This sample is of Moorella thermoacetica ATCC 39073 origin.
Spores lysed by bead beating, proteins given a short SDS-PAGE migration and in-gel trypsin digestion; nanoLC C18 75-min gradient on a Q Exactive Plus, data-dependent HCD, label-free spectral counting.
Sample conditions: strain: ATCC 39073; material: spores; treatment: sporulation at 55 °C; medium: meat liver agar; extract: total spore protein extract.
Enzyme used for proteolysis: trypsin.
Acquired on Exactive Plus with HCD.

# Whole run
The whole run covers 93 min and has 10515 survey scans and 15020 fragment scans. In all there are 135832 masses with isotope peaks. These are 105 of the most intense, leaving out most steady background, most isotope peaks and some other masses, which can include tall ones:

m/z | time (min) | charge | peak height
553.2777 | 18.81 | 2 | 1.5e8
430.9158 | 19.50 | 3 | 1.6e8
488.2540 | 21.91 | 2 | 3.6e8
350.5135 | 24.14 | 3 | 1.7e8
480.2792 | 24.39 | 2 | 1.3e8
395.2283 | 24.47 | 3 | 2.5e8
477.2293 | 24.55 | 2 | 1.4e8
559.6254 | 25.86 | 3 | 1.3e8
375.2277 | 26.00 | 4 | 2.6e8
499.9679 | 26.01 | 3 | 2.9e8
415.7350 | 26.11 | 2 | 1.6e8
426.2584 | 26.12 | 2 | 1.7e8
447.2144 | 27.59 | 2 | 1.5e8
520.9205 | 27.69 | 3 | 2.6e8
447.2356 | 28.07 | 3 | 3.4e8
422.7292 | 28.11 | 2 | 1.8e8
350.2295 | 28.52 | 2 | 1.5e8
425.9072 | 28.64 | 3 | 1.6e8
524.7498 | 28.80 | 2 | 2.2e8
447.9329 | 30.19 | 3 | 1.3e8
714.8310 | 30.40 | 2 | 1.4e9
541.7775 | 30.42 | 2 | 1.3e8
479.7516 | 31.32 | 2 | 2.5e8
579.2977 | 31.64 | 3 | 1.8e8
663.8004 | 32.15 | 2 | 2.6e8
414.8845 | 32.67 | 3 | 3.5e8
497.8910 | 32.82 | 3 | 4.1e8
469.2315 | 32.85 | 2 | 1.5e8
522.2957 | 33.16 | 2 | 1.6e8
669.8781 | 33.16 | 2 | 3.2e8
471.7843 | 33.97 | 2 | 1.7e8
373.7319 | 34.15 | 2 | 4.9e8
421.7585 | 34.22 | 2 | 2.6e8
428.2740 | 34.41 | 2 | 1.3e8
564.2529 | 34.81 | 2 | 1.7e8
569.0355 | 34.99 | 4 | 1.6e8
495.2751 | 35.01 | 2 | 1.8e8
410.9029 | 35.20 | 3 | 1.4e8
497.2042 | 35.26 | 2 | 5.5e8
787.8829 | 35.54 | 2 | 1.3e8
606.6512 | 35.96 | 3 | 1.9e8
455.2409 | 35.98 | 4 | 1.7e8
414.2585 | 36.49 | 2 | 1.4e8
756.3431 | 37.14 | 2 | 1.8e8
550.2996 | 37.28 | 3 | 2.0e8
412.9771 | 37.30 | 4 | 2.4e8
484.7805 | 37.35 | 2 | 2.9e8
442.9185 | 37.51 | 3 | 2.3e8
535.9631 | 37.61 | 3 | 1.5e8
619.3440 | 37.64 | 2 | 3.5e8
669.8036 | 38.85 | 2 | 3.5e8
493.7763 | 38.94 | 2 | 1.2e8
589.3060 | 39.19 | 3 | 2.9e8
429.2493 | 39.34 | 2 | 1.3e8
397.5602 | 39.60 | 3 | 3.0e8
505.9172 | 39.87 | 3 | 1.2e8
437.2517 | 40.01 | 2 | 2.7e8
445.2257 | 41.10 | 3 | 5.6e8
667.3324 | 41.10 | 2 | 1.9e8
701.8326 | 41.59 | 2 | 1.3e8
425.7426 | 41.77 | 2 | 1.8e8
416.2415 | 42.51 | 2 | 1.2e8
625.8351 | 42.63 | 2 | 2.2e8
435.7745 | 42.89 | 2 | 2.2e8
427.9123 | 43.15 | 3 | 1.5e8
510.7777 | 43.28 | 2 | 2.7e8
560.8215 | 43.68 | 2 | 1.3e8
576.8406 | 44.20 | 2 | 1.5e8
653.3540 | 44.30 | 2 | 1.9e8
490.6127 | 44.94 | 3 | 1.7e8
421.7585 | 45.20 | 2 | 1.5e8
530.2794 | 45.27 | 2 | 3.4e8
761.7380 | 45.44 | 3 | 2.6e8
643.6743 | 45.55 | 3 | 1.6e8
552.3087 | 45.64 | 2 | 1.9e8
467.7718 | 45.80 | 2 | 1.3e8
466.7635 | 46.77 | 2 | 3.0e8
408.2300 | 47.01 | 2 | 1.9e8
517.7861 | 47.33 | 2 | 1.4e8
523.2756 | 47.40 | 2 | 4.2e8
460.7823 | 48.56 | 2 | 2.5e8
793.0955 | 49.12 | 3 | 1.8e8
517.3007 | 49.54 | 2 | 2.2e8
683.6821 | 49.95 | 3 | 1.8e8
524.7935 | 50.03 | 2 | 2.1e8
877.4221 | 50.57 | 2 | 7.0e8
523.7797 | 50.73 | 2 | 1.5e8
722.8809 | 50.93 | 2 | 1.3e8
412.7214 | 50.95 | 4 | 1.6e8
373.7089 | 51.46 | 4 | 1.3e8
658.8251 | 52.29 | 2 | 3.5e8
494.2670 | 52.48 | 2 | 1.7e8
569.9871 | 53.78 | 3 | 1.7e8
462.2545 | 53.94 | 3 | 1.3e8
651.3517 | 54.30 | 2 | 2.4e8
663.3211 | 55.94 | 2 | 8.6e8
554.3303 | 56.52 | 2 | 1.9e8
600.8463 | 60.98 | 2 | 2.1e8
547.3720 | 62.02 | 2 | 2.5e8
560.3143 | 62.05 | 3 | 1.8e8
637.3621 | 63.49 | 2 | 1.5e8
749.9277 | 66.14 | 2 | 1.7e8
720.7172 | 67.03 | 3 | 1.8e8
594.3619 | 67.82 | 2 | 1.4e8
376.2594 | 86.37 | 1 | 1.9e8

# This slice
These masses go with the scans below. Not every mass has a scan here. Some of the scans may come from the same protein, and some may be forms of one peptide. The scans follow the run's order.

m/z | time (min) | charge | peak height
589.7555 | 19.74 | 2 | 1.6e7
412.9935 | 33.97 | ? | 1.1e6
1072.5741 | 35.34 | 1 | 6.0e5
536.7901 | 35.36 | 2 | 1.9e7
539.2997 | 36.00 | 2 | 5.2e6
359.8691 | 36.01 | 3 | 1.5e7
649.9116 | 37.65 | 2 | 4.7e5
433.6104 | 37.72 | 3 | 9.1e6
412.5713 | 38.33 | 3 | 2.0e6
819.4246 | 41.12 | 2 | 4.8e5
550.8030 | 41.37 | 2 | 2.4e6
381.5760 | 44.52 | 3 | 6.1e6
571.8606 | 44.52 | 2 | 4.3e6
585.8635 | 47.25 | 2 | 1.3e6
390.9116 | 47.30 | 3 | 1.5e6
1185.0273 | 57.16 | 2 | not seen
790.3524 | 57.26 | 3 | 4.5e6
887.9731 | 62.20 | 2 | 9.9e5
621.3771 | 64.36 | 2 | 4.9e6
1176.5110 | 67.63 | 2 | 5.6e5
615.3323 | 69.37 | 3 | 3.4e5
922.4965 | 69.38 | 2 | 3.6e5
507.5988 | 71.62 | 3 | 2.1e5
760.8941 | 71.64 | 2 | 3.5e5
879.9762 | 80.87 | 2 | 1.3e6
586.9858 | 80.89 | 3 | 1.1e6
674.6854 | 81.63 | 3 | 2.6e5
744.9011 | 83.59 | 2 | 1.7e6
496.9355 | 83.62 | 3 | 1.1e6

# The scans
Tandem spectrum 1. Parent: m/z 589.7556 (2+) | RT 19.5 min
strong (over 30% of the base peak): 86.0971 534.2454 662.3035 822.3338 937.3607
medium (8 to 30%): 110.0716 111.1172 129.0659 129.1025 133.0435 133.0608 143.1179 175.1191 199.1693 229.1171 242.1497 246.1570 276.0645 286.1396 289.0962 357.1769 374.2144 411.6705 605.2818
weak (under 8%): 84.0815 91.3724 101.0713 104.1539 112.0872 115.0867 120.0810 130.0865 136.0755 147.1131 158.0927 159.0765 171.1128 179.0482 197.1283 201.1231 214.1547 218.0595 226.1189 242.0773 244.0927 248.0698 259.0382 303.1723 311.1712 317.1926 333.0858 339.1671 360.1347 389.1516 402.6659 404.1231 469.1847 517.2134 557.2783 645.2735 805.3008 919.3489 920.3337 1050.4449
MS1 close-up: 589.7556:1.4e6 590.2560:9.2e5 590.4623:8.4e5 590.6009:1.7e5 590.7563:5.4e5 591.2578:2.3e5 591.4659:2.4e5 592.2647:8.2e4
What each peak is:
86.0971,Imm-L/I
101.0713,a(2)
112.0872,Imm-R-NH3
129.0659,b(2)
133.0435,Imm-C(cam)
143.1179,internal GL-CO
158.0927,y(1)-NH3
171.1128,internal GL
175.1191,y(1)
201.1231,internal LD-CO
214.1547,a(3)
218.0595,internal C[Carbamidomethyl]G
229.1171,internal LD
242.1497,b(3)
246.1570,y(2)
248.0698,internal DC[Carbamidomethyl]-CO
276.0645,internal DC[Carbamidomethyl]
286.1396,internal GLD
289.0962,internal C[Carbamidomethyl]GA
317.1926,y(3)
333.0858,internal DC[Carbamidomethyl]G
339.1671,b(4)-H2O
357.1769,b(4)
360.1347,internal AC[Carbamidomethyl]GA
374.2144,y(4)
389.1516,internal LDC[Carbamidomethyl]
404.1231,internal DC[Carbamidomethyl]GA
411.6705,y(8)^2
469.1847,y(9)^2
534.2454,y(5)
605.2818,y(6)
662.3035,y(7)
805.3008,b(8)
822.3338,y(8)
919.3489,y(9)-H2O
920.3337,y(9)-NH3
937.3607,y(9)
1050.4449,y(10)
Matches:
1) AGLDC[Carbamidomethyl]GAC[Carbamidomethyl]GAAR [99%]
From: DUF2148 domain-containing protein (Moth_1023, Q2RJQ2)

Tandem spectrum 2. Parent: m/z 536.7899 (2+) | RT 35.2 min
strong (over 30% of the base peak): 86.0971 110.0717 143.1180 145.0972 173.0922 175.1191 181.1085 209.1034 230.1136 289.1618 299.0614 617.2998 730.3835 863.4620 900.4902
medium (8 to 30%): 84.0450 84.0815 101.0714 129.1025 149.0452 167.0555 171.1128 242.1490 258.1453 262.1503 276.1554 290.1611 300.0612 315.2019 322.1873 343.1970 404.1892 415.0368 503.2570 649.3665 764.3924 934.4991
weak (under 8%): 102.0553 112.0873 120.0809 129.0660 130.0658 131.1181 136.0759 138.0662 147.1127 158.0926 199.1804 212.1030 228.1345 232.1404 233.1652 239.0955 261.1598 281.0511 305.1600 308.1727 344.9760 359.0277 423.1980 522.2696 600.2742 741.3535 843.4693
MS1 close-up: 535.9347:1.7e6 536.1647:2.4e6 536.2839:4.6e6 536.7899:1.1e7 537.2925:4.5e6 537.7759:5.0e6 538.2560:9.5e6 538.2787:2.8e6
What each peak is:
86.0971,Imm-L/I
101.0714,internal AG-CO
112.0873,Imm-R-NH3
129.0660,internal AG
143.1180,internal GI-CO
145.0972,a(2)
158.0926,y(1)-NH3
171.1128,internal GI
173.0922,b(2)
175.1191,y(1)
212.1030,b(3)-H2O
228.1345,internal LN
230.1136,b(3)
242.1490,internal AGI
289.1618,y(2)
315.2019,a(4)
343.1970,b(4)
404.1892,y(3)
503.2570,y(4)
600.2742,y(5)-NH3
617.2998,y(5)
730.3835,y(6)
843.4693,y(7)
900.4902,y(8)
Matches:
1) TAGILNVDNR [99%]
From: DUF2148 domain-containing protein (Moth_1023, Q2RJQ2)

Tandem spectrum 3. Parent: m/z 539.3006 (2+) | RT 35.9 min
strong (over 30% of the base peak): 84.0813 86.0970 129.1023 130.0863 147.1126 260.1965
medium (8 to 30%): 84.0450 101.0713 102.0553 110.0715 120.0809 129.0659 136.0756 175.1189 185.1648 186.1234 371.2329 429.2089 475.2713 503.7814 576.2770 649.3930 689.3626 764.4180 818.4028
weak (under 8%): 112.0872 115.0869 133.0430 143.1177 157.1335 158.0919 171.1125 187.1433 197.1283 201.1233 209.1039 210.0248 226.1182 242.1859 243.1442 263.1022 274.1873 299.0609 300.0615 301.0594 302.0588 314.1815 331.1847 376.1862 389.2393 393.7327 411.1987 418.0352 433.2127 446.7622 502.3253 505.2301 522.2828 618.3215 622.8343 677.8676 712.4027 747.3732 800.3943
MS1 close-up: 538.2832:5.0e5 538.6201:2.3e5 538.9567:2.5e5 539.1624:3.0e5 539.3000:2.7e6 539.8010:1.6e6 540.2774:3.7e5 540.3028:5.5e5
What each peak is:
84.0450,Imm-E-H2O
84.0813,Imm-K-NH3
86.0970,Imm-L/I
101.0713,a(2)
102.0553,Imm-E
120.0809,Imm-F
129.0659,b(2)
129.1023,y(1)-H2O
130.0863,y(1)-NH3
147.1126,y(1)
158.0919,a(3)
186.1234,internal GK
242.1859,y(2)-H2O
243.1442,internal GGK
260.1965,y(2)
263.1022,internal DF
314.1815,b(4)
371.2329,y(3)-H2O
376.1862,internal DFI
389.2393,y(3)
411.1987,b(5)-H2O
429.2089,b(5)
446.7622,y(7)^2
475.2713,y(8)^2
502.3253,y(4)
503.7814,y(9)^2
505.2301,internal DFIE
576.2770,b(6)
649.3930,y(5)
689.3626,b(7)
764.4180,y(6)
800.3943,b(8)-H2O
818.4028,b(8)
Matches:
1) AGGKDFIELK [99%]
From: DUF2148 domain-containing protein (Moth_1023, Q2RJQ2)

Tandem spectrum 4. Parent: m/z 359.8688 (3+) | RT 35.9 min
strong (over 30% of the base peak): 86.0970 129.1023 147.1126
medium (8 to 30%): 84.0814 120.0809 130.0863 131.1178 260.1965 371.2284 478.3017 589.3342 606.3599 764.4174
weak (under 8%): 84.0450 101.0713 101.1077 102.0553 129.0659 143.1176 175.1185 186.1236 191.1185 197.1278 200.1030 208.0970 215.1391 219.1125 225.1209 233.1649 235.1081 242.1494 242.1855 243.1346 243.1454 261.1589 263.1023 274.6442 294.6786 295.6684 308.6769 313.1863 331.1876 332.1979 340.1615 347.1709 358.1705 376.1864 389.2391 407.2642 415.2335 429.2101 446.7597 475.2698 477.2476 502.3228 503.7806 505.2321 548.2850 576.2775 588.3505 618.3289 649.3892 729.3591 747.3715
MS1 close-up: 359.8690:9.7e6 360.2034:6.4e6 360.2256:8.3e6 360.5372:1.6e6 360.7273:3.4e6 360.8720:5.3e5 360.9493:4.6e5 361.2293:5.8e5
Same neutral mass as scan 3, in a different charge state and at about the same time. Shared peaks include scan 3's y(2), y(3), y(4), y(5), y(6), y(7)^2, y(8)^2 and y(9)^2.
What each peak is:
84.0450,Imm-E-H2O
84.0814,Imm-K-NH3
86.0970,Imm-L/I
101.0713,a(2)
101.1077,Imm-K
102.0553,Imm-E
120.0809,Imm-F
129.0659,b(2)
129.1023,y(1)-H2O
130.0863,y(1)-NH3
147.1126,y(1)
186.1236,internal GK
215.1391,internal IE-CO
225.1209,internal IE-H2O
233.1649,internal FI-CO
235.1081,internal DF-CO
242.1855,y(2)-H2O
243.1346,internal IE
243.1454,internal GGK
260.1965,y(2)
261.1589,internal FI
263.1023,internal DF
358.1705,internal GGKD
371.2284,y(3)-H2O
376.1864,internal DFI
389.2391,y(3)
429.2101,b(5)
446.7597,y(7)^2
475.2698,y(8)^2
502.3228,y(4)
503.7806,y(9)^2
505.2321,internal DFIE
548.2850,a(6)
576.2775,b(6)
649.3892,y(5)
764.4174,y(6)
Matches:
1) AGGKDFIELK [99%]
From: DUF2148 domain-containing protein (Moth_1023, Q2RJQ2)
Probable second peptide in the scan: ALGAFLK (2+), giving b(3) 242.1494, b(4) 313.1863, y(3) 407.2642, y(4) 478.3017

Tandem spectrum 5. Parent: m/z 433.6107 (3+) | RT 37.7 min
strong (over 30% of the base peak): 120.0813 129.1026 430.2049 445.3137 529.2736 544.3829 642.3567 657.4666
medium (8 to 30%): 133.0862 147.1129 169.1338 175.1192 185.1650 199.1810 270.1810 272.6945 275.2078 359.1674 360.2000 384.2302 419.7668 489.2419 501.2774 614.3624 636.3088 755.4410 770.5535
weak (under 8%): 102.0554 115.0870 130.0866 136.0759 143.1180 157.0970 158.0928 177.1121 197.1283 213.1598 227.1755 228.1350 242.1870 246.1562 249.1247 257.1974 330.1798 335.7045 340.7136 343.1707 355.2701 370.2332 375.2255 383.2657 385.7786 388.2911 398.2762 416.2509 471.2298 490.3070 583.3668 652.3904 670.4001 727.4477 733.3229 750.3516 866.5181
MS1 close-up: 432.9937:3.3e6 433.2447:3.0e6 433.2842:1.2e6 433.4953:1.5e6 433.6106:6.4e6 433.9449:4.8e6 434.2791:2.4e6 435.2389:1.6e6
What each peak is:
129.1026,y(1)-H2O
130.0866,y(1)-NH3
147.1129,y(1)
157.0970,internal VG
185.1650,internal VL-CO
199.1810,internal LL-CO
213.1598,internal VL
227.1755,internal LL
242.1870,internal LK
257.1974,y(2)-H2O
270.1810,internal LVG
272.6945,y(5)^2
275.2078,y(2)
359.1674,b(3)
383.2657,internal LLVG
385.7786,y(7)^2
388.2911,y(3)
398.2762,internal VGLK
430.2049,b(4)
445.3137,y(4)
501.2774,a(5)
529.2736,b(5)
544.3829,y(5)
614.3624,a(6)
642.3567,b(6)
657.4666,y(6)
727.4477,a(7)
755.4410,b(7)
770.5535,y(7)
Matches:
1) RSDAVLLVGLKK [99%]
From: DUF2148 domain-containing protein (Moth_1023, Q2RJQ2)

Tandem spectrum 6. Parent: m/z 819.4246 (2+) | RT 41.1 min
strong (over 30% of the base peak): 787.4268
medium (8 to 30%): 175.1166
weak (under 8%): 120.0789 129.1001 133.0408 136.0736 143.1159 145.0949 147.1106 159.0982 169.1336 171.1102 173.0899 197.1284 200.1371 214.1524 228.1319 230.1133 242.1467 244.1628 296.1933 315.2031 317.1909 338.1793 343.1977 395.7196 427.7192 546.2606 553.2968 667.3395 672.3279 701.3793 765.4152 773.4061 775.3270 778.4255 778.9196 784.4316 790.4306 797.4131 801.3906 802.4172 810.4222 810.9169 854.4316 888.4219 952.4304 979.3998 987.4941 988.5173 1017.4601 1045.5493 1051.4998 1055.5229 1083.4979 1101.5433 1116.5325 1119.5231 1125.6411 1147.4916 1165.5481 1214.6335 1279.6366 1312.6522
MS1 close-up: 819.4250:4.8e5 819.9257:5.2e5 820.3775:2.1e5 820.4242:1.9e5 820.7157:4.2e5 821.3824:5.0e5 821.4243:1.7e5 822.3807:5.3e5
Compared with scan 2, the neutral mass is about 565.27 Da heavier. Recurring here: that scan's b(2), b(3), b(4) and y(1). Shifted by that mass: scan 2's y(2) to 854.4316 (y(6) here).
What each peak is:
136.0736,Imm-Y
145.0949,a(2)
173.0899,b(2)
175.1166,y(1)
230.1133,b(3)
315.2031,a(4)
338.1793,y(2)
343.1977,b(4)
553.2968,b(6)-NH3
784.4316,b(8)
787.4268,p-CH4SO^2
790.4306,y(6)-CH4SO
810.4222,p-H2O^2
810.9169,p-NH3^2
854.4316,y(6)
952.4304,y(7)-NH3
1051.4998,y(8)-NH3
1165.5481,y(9)-NH3
Matches:
1) TAGILNVDNRVM[Oxidation]YR [90%]
From: DUF2148 domain-containing protein (Moth_1023, Q2RJQ2)

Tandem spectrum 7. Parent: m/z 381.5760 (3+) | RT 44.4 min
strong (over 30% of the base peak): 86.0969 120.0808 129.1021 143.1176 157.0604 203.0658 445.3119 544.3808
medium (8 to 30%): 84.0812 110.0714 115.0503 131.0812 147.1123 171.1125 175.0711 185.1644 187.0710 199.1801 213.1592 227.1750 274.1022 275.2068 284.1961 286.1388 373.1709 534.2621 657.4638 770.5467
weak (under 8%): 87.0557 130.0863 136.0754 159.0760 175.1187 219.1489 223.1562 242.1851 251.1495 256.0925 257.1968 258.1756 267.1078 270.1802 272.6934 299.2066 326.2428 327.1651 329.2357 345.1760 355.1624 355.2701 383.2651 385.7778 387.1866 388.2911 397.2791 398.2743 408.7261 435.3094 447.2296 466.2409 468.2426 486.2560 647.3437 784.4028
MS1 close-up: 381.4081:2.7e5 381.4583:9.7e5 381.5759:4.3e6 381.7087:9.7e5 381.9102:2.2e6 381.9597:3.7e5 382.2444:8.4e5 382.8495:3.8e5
Relative to scan 5, the neutral mass is about 156.10 Da lighter. Shared peaks include that scan's y(2), y(3), y(4), y(5), y(5)^2, y(6), y(7) and y(7)^2. Moved by the same mass: scan 5's b(3) to 203.0658 (b(2) here), b(4) to 274.1022 (b(3) here), b(5) to 373.1709 (b(4) here), b(6) to 486.2560 (b(5) here).
What each peak is:
84.0812,Imm-K-NH3
86.0969,Imm-L/I
129.1021,y(1)-H2O
130.0863,y(1)-NH3
143.1176,internal AV-CO
147.1123,y(1)
159.0760,internal DA-CO
171.1125,internal AV
175.0711,a(2)
185.1644,internal VL-CO
187.0710,internal DA
199.1801,internal LL-CO
203.0658,b(2)
213.1592,internal VL
227.1750,internal LL
242.1851,internal LK
256.0925,b(3)-H2O
257.1968,y(2)-H2O
270.1802,internal LVG
272.6934,y(5)^2
274.1022,b(3)
275.2068,y(2)
284.1961,internal AVL
286.1388,internal DAV
299.2066,internal GLK
326.2428,internal VLL
329.2357,y(6)^2
345.1760,a(4)
355.1624,b(4)-H2O
373.1709,b(4)
383.2651,internal LLVG
385.7778,y(7)^2
388.2911,y(3)
397.2791,internal AVLL
398.2743,internal VGLK
435.3094,y(8)^2
445.3119,y(4)
468.2426,b(5)-H2O
486.2560,b(5)
544.3808,y(5)
657.4638,y(6)
770.5467,y(7)
Matches:
1) SDAVLLVGLKK [99%]
From: DUF2148 domain-containing protein (Moth_1023, Q2RJQ2)

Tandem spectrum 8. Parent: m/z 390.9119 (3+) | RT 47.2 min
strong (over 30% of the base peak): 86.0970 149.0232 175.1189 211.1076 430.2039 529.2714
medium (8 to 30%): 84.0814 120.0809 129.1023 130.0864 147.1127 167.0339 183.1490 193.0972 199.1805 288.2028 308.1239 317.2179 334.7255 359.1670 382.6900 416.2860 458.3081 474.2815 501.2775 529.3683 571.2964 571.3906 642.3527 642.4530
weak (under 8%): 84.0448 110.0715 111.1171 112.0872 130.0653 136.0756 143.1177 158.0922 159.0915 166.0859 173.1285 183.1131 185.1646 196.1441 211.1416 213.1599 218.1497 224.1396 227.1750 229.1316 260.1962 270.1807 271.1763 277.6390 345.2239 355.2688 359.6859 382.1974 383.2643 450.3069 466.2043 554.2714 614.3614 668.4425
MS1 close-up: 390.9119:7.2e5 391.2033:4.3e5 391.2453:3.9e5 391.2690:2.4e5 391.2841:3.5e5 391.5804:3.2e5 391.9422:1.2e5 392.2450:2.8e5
Against scan 5, the neutral mass is about 128.10 Da lighter. Recurring here: that scan's b(3), b(4), b(5), b(6) and y(1). Moved by the same mass: that scan's y(3) to 260.1962 (y(2) here), y(4) to 317.2179 (y(3) here), y(5) to 416.2860 (y(4) here), y(6) to 529.3683 (y(5) here), y(7) to 642.4530 (y(6) here).
What each peak is:
84.0814,Imm-K-NH3
86.0970,Imm-L/I
112.0872,Imm-R-NH3
129.1023,y(1)-H2O
130.0864,y(1)-NH3
147.1127,y(1)
185.1646,internal VL-CO
199.1805,internal LL-CO
213.1599,internal VL
227.1750,internal LL
260.1962,y(2)
270.1807,internal LVG
317.2179,y(3)
359.1670,b(3)
383.2643,internal LLVG
416.2860,y(4)
430.2039,b(4)
501.2775,a(5)
529.2714,b(5)
529.3683,y(5)
614.3614,a(6)
642.3527,b(6)
642.4530,y(6)
Matches:
1) RSDAVLLVGLK [99%]
From: DUF2148 domain-containing protein (Moth_1023, Q2RJQ2)

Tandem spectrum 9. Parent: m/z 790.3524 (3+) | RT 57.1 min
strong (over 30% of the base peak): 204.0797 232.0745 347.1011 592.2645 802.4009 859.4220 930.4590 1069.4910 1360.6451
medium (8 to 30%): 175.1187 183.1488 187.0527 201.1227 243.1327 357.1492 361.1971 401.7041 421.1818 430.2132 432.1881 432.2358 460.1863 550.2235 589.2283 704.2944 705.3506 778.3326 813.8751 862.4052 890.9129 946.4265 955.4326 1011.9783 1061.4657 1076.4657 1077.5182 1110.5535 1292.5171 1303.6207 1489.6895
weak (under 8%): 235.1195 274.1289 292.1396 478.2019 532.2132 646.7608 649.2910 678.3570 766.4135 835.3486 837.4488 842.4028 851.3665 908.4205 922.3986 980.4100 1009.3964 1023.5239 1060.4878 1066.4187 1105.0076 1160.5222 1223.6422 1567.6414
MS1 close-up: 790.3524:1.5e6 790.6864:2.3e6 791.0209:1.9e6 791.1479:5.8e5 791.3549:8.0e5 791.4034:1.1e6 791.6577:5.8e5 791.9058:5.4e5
What each peak is:
175.1187,y(1)
204.0797,a(2)
232.0745,b(2)
235.1195,internal PH
243.1327,internal LE
292.1396,internal GPH
347.1011,b(3)
361.1971,y(2)
401.7041,y(6)^2
421.1818,internal EGPH
430.2132,y(7)^2
432.1881,a(4)
432.2358,y(3)
460.1863,b(4)
589.2283,b(5)
592.2645,y(4)
646.7608,b(12)^2
705.3506,y(5)
802.4009,y(6)
813.8751,y(14)^2
842.4028,y(7)-NH3
859.4220,y(7)
862.4052,y(15)^2
890.9129,y(16)^2
930.4590,y(8)
946.4265,y(17)-H2O^2
955.4326,y(17)^2
1009.3964,b(9)
1011.9783,y(18)^2
1066.4187,b(10)
1069.4910,y(19)^2
1077.5182,y(9)
1105.0076,y(20)^2
1292.5171,b(12)
1303.6207,y(11)
1360.6451,y(12)
1489.6895,y(13)
1567.6414,b(15)
Matches:
1) C[Carbamidomethyl]ADLEGPHEGPEFAGPIC[Carbamidomethyl]AWR [99%]
From: DUF2148 domain-containing protein (Moth_1023, Q2RJQ2)

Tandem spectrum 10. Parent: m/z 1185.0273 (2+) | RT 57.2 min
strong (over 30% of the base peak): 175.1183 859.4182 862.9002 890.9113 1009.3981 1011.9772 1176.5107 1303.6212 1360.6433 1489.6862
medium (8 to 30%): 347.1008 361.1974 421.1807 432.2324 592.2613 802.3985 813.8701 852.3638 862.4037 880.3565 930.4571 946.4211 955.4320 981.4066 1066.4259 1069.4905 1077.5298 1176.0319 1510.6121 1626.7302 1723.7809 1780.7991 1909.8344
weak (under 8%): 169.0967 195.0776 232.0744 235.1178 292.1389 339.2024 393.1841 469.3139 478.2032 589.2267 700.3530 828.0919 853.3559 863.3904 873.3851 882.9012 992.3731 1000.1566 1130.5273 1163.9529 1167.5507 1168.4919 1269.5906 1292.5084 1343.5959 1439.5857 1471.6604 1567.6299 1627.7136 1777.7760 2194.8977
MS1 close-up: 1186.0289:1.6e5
Same neutral mass as scan 9, in a different charge state and at about the same time. The peaks in common include scan 9's y(12), y(13), y(14)^2, y(15)^2, y(16)^2, y(17)^2, y(18)^2 and y(19)^2.
What each peak is:
175.1183,y(1)
232.0744,b(2)
235.1178,internal PH
292.1389,internal GPH
339.2024,internal AGPI
347.1008,b(3)
361.1974,y(2)
421.1807,internal EGPH
432.2324,y(3)
589.2267,b(5)
592.2613,y(4)
802.3985,y(6)
813.8701,y(14)^2
852.3638,a(8)
859.4182,y(7)
862.4037,y(15)^2
862.9002,y(15)^2 isotope
880.3565,b(8)
890.9113,y(16)^2
930.4571,y(8)
946.4211,y(17)-H2O^2
955.4320,y(17)^2
981.4066,a(9)
1009.3981,b(9)
1011.9772,y(18)^2
1066.4259,b(10)
1069.4905,y(19)^2
1077.5298,y(9)
1176.0319,p-H2O^2
1176.5107,p-NH3^2
1292.5084,b(12)
1303.6212,y(11)
1343.5959,y(12)-NH3
1360.6433,y(12)
1439.5857,b(13)
1471.6604,y(13)-H2O
1489.6862,y(13)
1510.6121,b(14)
1567.6299,b(15)
1626.7302,y(14)
1723.7809,y(15)
1777.7760,b(17)
1780.7991,y(16)
1909.8344,y(17)
2194.8977,b(20)
Matches:
1) C[Carbamidomethyl]ADLEGPHEGPEFAGPIC[Carbamidomethyl]AWR [98%]
From: DUF2148 domain-containing protein (Moth_1023, Q2RJQ2)

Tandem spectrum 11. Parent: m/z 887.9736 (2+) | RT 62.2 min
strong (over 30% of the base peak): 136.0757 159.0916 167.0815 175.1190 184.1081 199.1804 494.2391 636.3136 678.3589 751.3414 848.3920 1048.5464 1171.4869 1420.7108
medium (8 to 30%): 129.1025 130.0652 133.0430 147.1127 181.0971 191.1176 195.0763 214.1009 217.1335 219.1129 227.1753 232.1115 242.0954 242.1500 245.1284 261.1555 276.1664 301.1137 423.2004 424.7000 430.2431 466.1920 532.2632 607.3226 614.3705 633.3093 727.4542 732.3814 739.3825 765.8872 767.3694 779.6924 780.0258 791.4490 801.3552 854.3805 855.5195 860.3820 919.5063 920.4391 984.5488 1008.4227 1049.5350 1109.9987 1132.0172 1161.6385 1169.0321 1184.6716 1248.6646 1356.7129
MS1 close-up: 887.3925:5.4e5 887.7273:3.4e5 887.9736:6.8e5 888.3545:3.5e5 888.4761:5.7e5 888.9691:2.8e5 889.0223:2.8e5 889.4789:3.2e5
What each peak is:
175.1190,y(1)
199.1804,a(2)
227.1753,b(2)
276.1664,y(2)
301.1137,internal QGD
423.2004,y(3)
430.2431,y(4)-CH4SO
494.2391,y(4)
607.3226,y(5)
678.3589,y(6)
765.8872,y(14)-H2O^2
791.4490,y(7)
919.5063,y(8)
984.5488,y(9)-CH4SO
1048.5464,y(9)
1161.6385,y(10)
1248.6646,y(11)
1356.7129,y(13)-CH4SO
1420.7108,y(13)
Matches:
1) ILQGDSLEQLAIAM[Oxidation]TR [99%]
From: DUF2148 domain-containing protein (Moth_1023, Q2RJQ2)

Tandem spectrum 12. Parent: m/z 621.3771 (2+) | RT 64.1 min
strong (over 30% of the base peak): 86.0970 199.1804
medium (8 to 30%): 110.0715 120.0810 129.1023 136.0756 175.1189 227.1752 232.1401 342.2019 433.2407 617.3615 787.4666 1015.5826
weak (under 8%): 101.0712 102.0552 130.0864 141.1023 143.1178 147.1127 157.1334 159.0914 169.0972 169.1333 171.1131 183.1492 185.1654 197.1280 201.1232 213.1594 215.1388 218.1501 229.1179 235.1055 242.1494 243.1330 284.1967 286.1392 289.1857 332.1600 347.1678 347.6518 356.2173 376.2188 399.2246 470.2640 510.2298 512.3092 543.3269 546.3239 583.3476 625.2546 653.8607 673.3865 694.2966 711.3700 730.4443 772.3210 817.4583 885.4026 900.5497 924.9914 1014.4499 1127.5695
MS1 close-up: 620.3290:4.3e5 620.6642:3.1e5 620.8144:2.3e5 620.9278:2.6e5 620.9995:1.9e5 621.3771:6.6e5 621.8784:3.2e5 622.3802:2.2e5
What each peak is:
86.0970,Imm-L/I
129.1023,y(1)-H2O
130.0864,y(1)-NH3
143.1178,internal LG-CO
147.1127,y(1)
171.1131,internal LG
199.1804,a(2)
201.1232,y(2)-NH3
218.1501,y(2)
227.1752,b(2)
229.1179,internal ID
242.1494,internal GIA
284.1967,internal LGI
286.1392,internal DLG
289.1857,y(3)
342.2019,b(3)
376.2188,y(4)
399.2246,internal IDLG
433.2407,y(5)
512.3092,b(5)
546.3239,y(6)
617.3615,y(7)
730.4443,y(8)
787.4666,y(9)
900.5497,y(10)
1015.5826,y(11)
Matches:
1) LIDLGIALGSAAK [99%]
From: DUF2148 domain-containing protein (Moth_1023, Q2RJQ2)

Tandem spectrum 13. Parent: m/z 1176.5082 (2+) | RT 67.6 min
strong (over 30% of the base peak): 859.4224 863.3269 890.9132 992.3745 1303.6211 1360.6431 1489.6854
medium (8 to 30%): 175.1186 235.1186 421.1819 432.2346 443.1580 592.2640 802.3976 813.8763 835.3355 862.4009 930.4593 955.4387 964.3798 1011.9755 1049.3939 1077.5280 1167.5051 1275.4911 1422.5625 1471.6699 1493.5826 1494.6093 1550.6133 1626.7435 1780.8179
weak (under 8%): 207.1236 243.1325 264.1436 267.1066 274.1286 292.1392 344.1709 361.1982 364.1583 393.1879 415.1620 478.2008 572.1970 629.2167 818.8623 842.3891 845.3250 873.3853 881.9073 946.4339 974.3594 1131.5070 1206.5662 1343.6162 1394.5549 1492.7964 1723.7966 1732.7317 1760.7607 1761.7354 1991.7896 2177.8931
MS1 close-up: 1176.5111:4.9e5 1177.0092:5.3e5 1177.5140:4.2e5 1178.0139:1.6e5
Relative to scan 9, the neutral mass is about 17.03 Da lighter. The peaks in common include that scan's y(11), y(12), y(13), y(14)^2, y(15)^2, y(16)^2, y(17)^2 and y(18)^2. Shifted by that mass: that scan's b(4) to 443.1580, b(5) to 572.1970, b(9) to 992.3745, b(10) to 1049.3939, b(12) to 1275.4911.
What each peak is:
175.1186,y(1)
207.1236,internal PH-CO
235.1186,internal PH
243.1325,internal LE
267.1066,internal HE
292.1392,internal GPH
344.1709,y(2)-NH3
361.1982,y(2)
364.1583,internal PHE
415.1620,a(4)
421.1819,internal EGPH
432.2346,y(3)
443.1580,b(4)
572.1970,b(5)
592.2640,y(4)
629.2167,b(6)
802.3976,y(6)
813.8763,y(14)^2
835.3355,a(8)
842.3891,y(7)-NH3
845.3250,b(8)-H2O
859.4224,y(7)
862.4009,y(15)^2
863.3269,b(8)
881.9073,y(16)-H2O^2
890.9132,y(16)^2
930.4593,y(8)
946.4339,y(17)-H2O^2
955.4387,y(17)^2
964.3798,a(9)
974.3594,b(9)-H2O
992.3745,b(9)
1011.9755,y(18)^2
1049.3939,b(10)
1077.5280,y(9)
1167.5051,p-H2O^2
1206.5662,y(10)
1275.4911,b(12)
1303.6211,y(11)
1343.6162,y(12)-NH3
1360.6431,y(12)
1394.5549,a(13)
1422.5625,b(13)
1471.6699,y(13)-H2O
1489.6854,y(13)
1493.5826,b(14)
1550.6133,b(15)
1626.7435,y(14)
1723.7966,y(15)
1760.7607,b(17)
1780.8179,y(16)
2177.8931,b(20)
Matches:
1) C[Pyro-carbamidomethyl]ADLEGPHEGPEFAGPIC[Carbamidomethyl]AWR [70%]
From: DUF2148 domain-containing protein (Moth_1023, Q2RJQ2), if the peptide is right

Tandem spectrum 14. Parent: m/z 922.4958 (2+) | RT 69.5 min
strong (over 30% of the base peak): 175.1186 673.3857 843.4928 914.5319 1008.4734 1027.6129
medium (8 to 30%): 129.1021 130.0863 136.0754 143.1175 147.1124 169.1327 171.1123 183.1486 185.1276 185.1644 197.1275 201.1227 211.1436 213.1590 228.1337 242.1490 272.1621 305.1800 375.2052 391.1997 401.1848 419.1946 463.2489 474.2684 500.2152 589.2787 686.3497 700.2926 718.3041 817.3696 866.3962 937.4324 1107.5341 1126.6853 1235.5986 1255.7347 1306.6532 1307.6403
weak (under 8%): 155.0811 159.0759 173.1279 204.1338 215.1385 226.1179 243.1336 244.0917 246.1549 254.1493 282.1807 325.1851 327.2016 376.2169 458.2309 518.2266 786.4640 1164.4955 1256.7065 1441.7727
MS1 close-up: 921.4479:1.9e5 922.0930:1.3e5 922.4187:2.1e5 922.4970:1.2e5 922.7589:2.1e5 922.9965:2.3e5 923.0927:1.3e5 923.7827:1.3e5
What each peak is:
129.1021,y(1)-H2O
130.0863,y(1)-NH3
143.1175,internal GL-CO
147.1124,y(1)
159.0759,b(2)
171.1123,internal GL
173.1279,internal IS-CO
183.1486,internal IP-CO
185.1276,internal IA
185.1644,internal VI-CO
201.1227,internal IS
204.1338,y(2)
211.1436,internal IP
213.1590,internal VI
242.1490,internal IAG
254.1493,b(3)-H2O
272.1621,b(3)
305.1800,y(3)
376.2169,y(4)
463.2489,y(5)
500.2152,b(5)-H2O
518.2266,b(5)
673.3857,y(7)
700.2926,b(7)-H2O
718.3041,b(7)
786.4640,y(8)
817.3696,b(8)
843.4928,y(9)
914.5319,y(10)
1027.6129,y(11)
1126.6853,y(12)
1255.7347,y(13)
1441.7727,y(15)
Matches:
1) TGLMDAEVIAGIPISATGK [99%]
From: DUF2148 domain-containing protein (Moth_1023, Q2RJQ2)

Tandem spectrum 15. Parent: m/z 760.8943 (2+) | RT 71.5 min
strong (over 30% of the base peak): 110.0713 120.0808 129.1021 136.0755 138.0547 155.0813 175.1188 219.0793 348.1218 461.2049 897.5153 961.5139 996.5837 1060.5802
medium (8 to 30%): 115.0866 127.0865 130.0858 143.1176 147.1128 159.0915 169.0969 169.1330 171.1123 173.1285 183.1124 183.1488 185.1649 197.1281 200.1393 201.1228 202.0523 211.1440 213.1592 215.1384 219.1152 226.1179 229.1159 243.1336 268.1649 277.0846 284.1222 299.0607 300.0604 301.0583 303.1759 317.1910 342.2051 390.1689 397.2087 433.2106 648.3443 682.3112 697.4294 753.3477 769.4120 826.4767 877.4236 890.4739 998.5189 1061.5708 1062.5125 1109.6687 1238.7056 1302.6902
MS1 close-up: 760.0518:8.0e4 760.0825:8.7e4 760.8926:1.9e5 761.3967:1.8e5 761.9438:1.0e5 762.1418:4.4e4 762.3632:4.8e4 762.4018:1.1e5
What each peak is:
155.0813,b(2)-CH4SO
175.1188,y(1)
219.0793,b(2)
284.1222,b(3)-CH4SO
317.1910,y(3)
348.1218,b(3)
390.1689,internal M[Oxidation]EL
397.2087,b(4)-CH4SO
433.2106,a(4)
461.2049,b(4)
648.3443,y(6)
697.4294,y(7)-CH4SO
826.4767,y(8)-CH4SO
890.4739,y(8)
897.5153,y(9)-CH4SO
961.5139,y(9)
996.5837,y(10)-CH4SO
1060.5802,y(10)
1109.6687,y(11)-CH4SO
1238.7056,y(12)-CH4SO
Matches:
1) AM[Oxidation]ELVAELM[Oxidation]AIAAR [99%]
From: DUF2148 domain-containing protein (Moth_1023, Q2RJQ2)

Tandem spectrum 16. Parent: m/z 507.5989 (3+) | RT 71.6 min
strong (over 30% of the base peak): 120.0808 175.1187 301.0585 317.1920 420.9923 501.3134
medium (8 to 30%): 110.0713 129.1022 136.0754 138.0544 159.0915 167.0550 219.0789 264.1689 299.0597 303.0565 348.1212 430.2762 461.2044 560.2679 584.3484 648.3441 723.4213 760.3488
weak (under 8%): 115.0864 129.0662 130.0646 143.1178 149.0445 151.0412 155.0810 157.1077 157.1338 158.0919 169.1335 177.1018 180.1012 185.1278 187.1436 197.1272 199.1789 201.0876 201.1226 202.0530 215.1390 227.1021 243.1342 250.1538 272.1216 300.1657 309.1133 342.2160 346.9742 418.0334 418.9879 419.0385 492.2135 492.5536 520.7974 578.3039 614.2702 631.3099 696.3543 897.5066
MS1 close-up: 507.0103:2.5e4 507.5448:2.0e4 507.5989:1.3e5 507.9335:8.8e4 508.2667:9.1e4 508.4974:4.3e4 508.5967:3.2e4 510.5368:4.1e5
The same neutral mass as scan 15, at another charge and at about the same time. The peaks in common include scan 15's b(2), b(3), b(4), y(1), y(3) and y(6).
What each peak is:
155.0810,b(2)-CH4SO
157.1077,y(1)-H2O
158.0919,y(1)-NH3
175.1187,y(1)
219.0789,b(2)
300.1657,y(3)-NH3
317.1920,y(3)
348.1212,b(3)
430.2762,y(4)
461.2044,b(4)
501.3134,y(5)
560.2679,b(5)
584.3484,y(6)-CH4SO
631.3099,b(6)
648.3441,y(6)
696.3543,b(7)-CH4SO
760.3488,b(7)
897.5066,y(9)-CH4SO
Matches:
1) AM[Oxidation]ELVAELM[Oxidation]AIAAR [99%]
From: DUF2148 domain-containing protein (Moth_1023, Q2RJQ2)

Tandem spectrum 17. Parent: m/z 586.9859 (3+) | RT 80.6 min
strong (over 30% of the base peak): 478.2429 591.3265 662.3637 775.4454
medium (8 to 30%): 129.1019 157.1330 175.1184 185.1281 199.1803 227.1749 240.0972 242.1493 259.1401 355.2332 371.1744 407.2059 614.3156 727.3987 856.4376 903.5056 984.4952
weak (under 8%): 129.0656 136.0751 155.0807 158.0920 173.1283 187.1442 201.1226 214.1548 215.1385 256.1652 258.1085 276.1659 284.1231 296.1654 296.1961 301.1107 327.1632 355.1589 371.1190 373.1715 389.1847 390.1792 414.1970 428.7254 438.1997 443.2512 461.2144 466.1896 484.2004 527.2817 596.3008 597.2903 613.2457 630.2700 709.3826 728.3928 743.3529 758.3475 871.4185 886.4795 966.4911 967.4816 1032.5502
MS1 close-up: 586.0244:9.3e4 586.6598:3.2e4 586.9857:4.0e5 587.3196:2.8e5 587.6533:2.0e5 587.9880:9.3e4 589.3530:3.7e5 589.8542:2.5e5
Relative to scan 11, this peptide measures about 16.00 Da lighter. Shared peaks include that scan's b(2), y(1) and y(2). Moved by the same mass: that scan's y(3) to 407.2059, y(4) to 478.2429, y(5) to 591.3265, y(6) to 662.3637, y(7) to 775.4454.
What each peak is:
157.1330,internal LA-CO
158.0920,y(1)-NH3
173.1283,internal SL-CO
175.1184,y(1)
185.1281,internal LA
199.1803,a(2)
201.1226,internal SL
214.1548,internal LQ-CO
227.1749,b(2)
240.0972,internal EQ-H2O
242.1493,internal LQ
256.1652,internal AIA
258.1085,internal EQ
259.1401,y(2)-NH3
276.1659,y(2)
296.1654,y(5)^2
301.1107,internal QGD
355.2332,b(3)
373.1715,internal GDSL
390.1792,y(3)-NH3
407.2059,y(3)
414.1970,internal LQGD
443.2512,y(8)-H2O^2
461.2144,y(4)-NH3
478.2429,y(4)
527.2817,b(5)
591.3265,y(5)
596.3008,b(6)-H2O
597.2903,b(6)-NH3
614.3156,b(6)
662.3637,y(6)
709.3826,b(7)-H2O
727.3987,b(7)
775.4454,y(7)
856.4376,b(8)
886.4795,y(8)-NH3
903.5056,y(8)
966.4911,b(9)-H2O
984.4952,b(9)
1032.5502,y(9)
Matches:
1) ILQGDSLEQLAIAMTR [99%]
From: DUF2148 domain-containing protein (Moth_1023, Q2RJQ2)

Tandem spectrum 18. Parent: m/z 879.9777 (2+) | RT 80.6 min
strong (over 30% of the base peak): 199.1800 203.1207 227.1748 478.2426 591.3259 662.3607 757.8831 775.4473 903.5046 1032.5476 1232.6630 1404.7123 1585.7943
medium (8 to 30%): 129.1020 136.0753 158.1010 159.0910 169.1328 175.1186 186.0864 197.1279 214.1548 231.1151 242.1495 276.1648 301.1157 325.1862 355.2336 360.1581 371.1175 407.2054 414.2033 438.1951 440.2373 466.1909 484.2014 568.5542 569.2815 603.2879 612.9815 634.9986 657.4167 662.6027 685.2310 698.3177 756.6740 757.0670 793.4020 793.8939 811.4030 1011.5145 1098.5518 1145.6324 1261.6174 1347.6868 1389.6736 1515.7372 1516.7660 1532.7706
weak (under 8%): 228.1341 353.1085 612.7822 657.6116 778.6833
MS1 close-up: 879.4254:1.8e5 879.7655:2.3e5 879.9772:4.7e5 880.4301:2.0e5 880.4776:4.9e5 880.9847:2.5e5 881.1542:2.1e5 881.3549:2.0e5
The same neutral mass as scan 17, at another charge and at about the same time. Recurring here: scan 17's y(2), y(3), y(4), y(5), y(6), y(7), y(8) and y(9).
What each peak is:
175.1186,y(1)
186.0864,internal QG
199.1800,a(2)
214.1548,internal LQ-CO
227.1748,b(2)
242.1495,internal LQ
276.1648,y(2)
301.1157,internal QGD
355.2336,b(3)
407.2054,y(3)
478.2426,y(4)
591.3259,y(5)
662.3607,y(6)
757.8831,y(14)-H2O^2
775.4473,y(7)
903.5046,y(8)
1032.5476,y(9)
1145.6324,y(10)
1232.6630,y(11)
1347.6868,y(12)
1404.7123,y(13)
1515.7372,y(14)-NH3
1532.7706,y(14)
Matches:
1) ILQGDSLEQLAIAMTR [99%]
From: DUF2148 domain-containing protein (Moth_1023, Q2RJQ2)
Probable second peptide in the scan: MVEFGGWLMPVQYSSIIEEHQR (3+), giving b(2) 231.1151, b(3) 360.1581, y(3) 440.2373, y(4) 569.2815, y(5) 698.3177, y(6) 811.4030, y(8) 1011.5145, y(9) 1098.5518, y(10) 1261.6174, y(11) 1389.6736, y(13) 1585.7943

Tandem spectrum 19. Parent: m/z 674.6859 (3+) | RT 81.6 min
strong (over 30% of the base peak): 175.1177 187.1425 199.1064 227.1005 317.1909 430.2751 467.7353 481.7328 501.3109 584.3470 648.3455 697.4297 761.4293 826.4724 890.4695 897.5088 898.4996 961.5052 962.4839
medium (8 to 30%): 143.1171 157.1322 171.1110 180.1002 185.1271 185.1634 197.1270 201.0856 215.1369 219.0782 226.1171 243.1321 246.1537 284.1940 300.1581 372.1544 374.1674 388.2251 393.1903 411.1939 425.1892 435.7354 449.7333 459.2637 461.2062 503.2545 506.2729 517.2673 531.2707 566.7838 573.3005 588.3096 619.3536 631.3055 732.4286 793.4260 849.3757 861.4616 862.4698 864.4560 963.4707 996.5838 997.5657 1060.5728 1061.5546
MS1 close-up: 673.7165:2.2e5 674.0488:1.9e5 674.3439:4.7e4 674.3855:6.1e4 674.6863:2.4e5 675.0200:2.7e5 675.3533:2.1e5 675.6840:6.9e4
Relative to scan 16, this peptide measures about 501.26 Da heavier. The peaks in common include scan 16's y(1), y(3), y(4), y(5) and y(6). Shifted by that mass: that scan's b(3) to 849.3757 (b(7) here).
What each peak is:
143.1171,internal VA-CO
157.1322,internal AI-CO
171.1110,internal VA
175.1177,y(1)
185.1271,internal AI
199.1064,a(2)
201.0856,internal AE
215.1369,internal EL-CO
219.0782,internal AM[Oxidation]
227.1005,b(2)
243.1321,internal EL
246.1537,y(2)
284.1940,internal LVA
317.1909,y(3)
374.1674,b(3)
425.1892,b(7)^2
430.2751,y(4)
461.2062,internal AM[Oxidation]EL
481.7328,b(8)^2
501.3109,y(5)
531.2707,b(9)^2
566.7838,b(10)^2
573.3005,b(5)
584.3470,y(6)-CH4SO
631.3055,b(11)^2
648.3455,y(6)
697.4297,y(7)-CH4SO
761.4293,y(7)
826.4724,y(8)-CH4SO
849.3757,b(7)
890.4695,y(8)
897.5088,y(9)-CH4SO
961.5052,y(9)
1060.5728,y(10)
Matches:
1) PEFKAM[Oxidation]ELVAELM[Oxidation]AIAAR [99%]
From: DUF2148 domain-containing protein (Moth_1023, Q2RJQ2)
Probable second peptide in the scan: YIRPLSMPQSLILLMSR (3+), giving y(3) 393.1903, y(4) 506.2729, y(5) 619.3536, b(7) 861.4616

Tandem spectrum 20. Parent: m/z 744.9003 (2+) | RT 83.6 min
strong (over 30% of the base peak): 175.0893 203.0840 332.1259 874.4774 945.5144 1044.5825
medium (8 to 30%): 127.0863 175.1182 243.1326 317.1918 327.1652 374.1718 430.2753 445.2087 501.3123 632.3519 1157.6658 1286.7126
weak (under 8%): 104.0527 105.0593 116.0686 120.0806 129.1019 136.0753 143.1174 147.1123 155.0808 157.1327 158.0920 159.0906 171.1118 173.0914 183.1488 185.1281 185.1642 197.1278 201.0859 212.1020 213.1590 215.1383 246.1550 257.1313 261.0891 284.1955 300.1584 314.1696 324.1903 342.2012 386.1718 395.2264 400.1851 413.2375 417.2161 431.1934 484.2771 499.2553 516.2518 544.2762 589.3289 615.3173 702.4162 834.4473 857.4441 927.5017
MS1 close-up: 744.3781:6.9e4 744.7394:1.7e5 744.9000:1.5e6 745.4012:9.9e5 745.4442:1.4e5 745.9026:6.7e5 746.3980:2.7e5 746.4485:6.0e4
Relative to scan 16, this peptide measures about 31.99 Da lighter. The peaks in common include that scan's y(1), y(3), y(4) and y(5).
What each peak is:
104.0527,Imm-M
143.1174,internal VA-CO
157.1327,internal AI-CO
158.0920,y(1)-NH3
171.1118,internal VA
173.0914,internal AE-CO
175.0893,a(2)
175.1182,y(1)
185.1281,internal AI
185.1642,internal LV-CO
201.0859,internal AE
203.0840,b(2)
213.1590,internal LV
215.1383,internal EL-CO
243.1326,internal EL
246.1550,y(2)
261.0891,internal ME
284.1955,internal LVA
314.1696,internal AEL
317.1918,y(3)
324.1903,internal ELV-H2O
332.1259,b(3)
342.2012,internal ELV
374.1718,internal MEL
413.2375,internal ELVA
417.2161,a(4)
430.2753,y(4)
445.2087,b(4)
501.3123,y(5)
544.2762,b(5)
615.3173,b(6)
632.3519,y(6)
857.4441,b(8)
874.4774,y(8)
927.5017,y(9)-H2O
945.5144,y(9)
1044.5825,y(10)
1157.6658,y(11)
1286.7126,y(12)
Matches:
1) AMELVAELMAIAAR [99%]
From: DUF2148 domain-containing protein (Moth_1023, Q2RJQ2)

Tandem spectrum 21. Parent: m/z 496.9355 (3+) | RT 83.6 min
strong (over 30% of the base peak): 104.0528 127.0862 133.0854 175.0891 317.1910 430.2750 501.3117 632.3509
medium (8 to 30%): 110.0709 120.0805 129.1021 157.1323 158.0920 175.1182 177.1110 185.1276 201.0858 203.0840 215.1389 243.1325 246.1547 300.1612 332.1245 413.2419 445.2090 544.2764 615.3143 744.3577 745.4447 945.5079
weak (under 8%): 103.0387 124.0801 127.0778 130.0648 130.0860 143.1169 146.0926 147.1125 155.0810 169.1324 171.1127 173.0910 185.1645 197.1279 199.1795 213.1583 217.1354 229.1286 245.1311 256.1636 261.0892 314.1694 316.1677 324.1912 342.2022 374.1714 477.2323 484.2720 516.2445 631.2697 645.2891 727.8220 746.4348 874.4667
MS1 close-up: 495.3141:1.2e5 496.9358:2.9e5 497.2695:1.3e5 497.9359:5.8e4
Same neutral mass as scan 20, at another charge and at about the same time. The peaks in common include scan 20's b(6), y(1), y(2), y(3), y(4), y(5), y(6) and y(9).
What each peak is:
104.0528,Imm-M
143.1169,internal VA-CO
157.1323,internal AI-CO
158.0920,y(1)-NH3
171.1127,internal VA
173.0910,internal AE-CO
175.0891,a(2)
175.1182,y(1)
185.1276,internal AI
185.1645,internal LV-CO
201.0858,internal AE
203.0840,b(2)
213.1583,internal LV
215.1389,internal EL-CO
217.1354,internal LM-CO
229.1286,y(2)-NH3
243.1325,internal EL
245.1311,internal LM
246.1547,y(2)
256.1636,internal AIA
261.0892,internal ME
300.1612,y(3)-NH3
314.1694,internal AEL
316.1677,internal LMA
317.1910,y(3)
324.1912,internal ELV-H2O
332.1245,b(3)
342.2022,internal ELV
374.1714,internal MEL
430.2750,y(4)
445.2090,b(4)
501.3117,y(5)
544.2764,b(5)
615.3143,b(6)
632.3509,y(6)
744.3577,b(7)
945.5079,y(9)
Matches:
1) AMELVAELMAIAAR [99%]
From: DUF2148 domain-containing protein (Moth_1023, Q2RJQ2)

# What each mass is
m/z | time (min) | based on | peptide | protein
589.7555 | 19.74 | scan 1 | AGLDC[Carbamidomethyl]GAC[Carbamidomethyl]GAAR | DUF2148 domain-containing protein (Q2RJQ2)
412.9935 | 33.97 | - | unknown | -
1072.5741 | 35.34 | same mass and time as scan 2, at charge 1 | TAGILNVDNR | DUF2148 domain-containing protein (Q2RJQ2)
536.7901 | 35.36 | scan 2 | TAGILNVDNR | DUF2148 domain-containing protein (Q2RJQ2)
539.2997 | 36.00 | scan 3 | AGGKDFIELK | DUF2148 domain-containing protein (Q2RJQ2)
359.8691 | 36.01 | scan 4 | AGGKDFIELK | DUF2148 domain-containing protein (Q2RJQ2)
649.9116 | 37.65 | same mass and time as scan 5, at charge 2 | RSDAVLLVGLKK | DUF2148 domain-containing protein (Q2RJQ2)
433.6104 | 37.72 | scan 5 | RSDAVLLVGLKK | DUF2148 domain-containing protein (Q2RJQ2)
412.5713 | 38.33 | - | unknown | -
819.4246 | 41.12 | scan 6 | TAGILNVDNRVM[Oxidation]YR | DUF2148 domain-containing protein (Q2RJQ2)
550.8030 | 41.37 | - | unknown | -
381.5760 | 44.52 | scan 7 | SDAVLLVGLKK | DUF2148 domain-containing protein (Q2RJQ2)
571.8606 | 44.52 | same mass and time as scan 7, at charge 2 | SDAVLLVGLKK | DUF2148 domain-containing protein (Q2RJQ2)
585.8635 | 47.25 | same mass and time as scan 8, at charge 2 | RSDAVLLVGLK | DUF2148 domain-containing protein (Q2RJQ2)
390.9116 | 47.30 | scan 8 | RSDAVLLVGLK | DUF2148 domain-containing protein (Q2RJQ2)
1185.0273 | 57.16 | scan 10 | C[Carbamidomethyl]ADLEGPHEGPEFAGPIC[Carbamidomethyl]AWR | DUF2148 domain-containing protein (Q2RJQ2)
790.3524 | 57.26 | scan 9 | C[Carbamidomethyl]ADLEGPHEGPEFAGPIC[Carbamidomethyl]AWR | DUF2148 domain-containing protein (Q2RJQ2)
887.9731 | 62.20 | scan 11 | ILQGDSLEQLAIAM[Oxidation]TR | DUF2148 domain-containing protein (Q2RJQ2)
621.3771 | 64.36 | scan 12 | LIDLGIALGSAAK | DUF2148 domain-containing protein (Q2RJQ2)
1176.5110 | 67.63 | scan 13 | C[Pyro-carbamidomethyl]ADLEGPHEGPEFAGPIC[Carbamidomethyl]AWR (uncertain) | DUF2148 domain-containing protein (Q2RJQ2), if the peptide is right
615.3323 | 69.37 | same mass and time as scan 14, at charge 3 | TGLMDAEVIAGIPISATGK | DUF2148 domain-containing protein (Q2RJQ2)
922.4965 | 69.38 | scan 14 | TGLMDAEVIAGIPISATGK | DUF2148 domain-containing protein (Q2RJQ2)
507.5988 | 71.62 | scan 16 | AM[Oxidation]ELVAELM[Oxidation]AIAAR | DUF2148 domain-containing protein (Q2RJQ2)
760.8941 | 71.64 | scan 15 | AM[Oxidation]ELVAELM[Oxidation]AIAAR | DUF2148 domain-containing protein (Q2RJQ2)
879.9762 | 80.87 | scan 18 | ILQGDSLEQLAIAMTR | DUF2148 domain-containing protein (Q2RJQ2)
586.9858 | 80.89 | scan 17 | ILQGDSLEQLAIAMTR | DUF2148 domain-containing protein (Q2RJQ2)
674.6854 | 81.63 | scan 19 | PEFKAM[Oxidation]ELVAELM[Oxidation]AIAAR | DUF2148 domain-containing protein (Q2RJQ2)
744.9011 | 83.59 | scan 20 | AMELVAELMAIAAR | DUF2148 domain-containing protein (Q2RJQ2)
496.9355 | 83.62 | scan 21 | AMELVAELMAIAAR | DUF2148 domain-containing protein (Q2RJQ2)

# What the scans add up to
- Scans 1, 2, 3, 4, 5, 6, 7, 8, 9, 10, 11, 12, 14, 15, 16, 17, 18, 19, 20 and 21: 13 peptides of DUF2148 domain-containing protein (Moth_1023, Q2RJQ2). These scans cover residues 2-19, 24-49, 68-79, 83-142 and 150-168 of its 174 residues. Scan 13 may belong here too.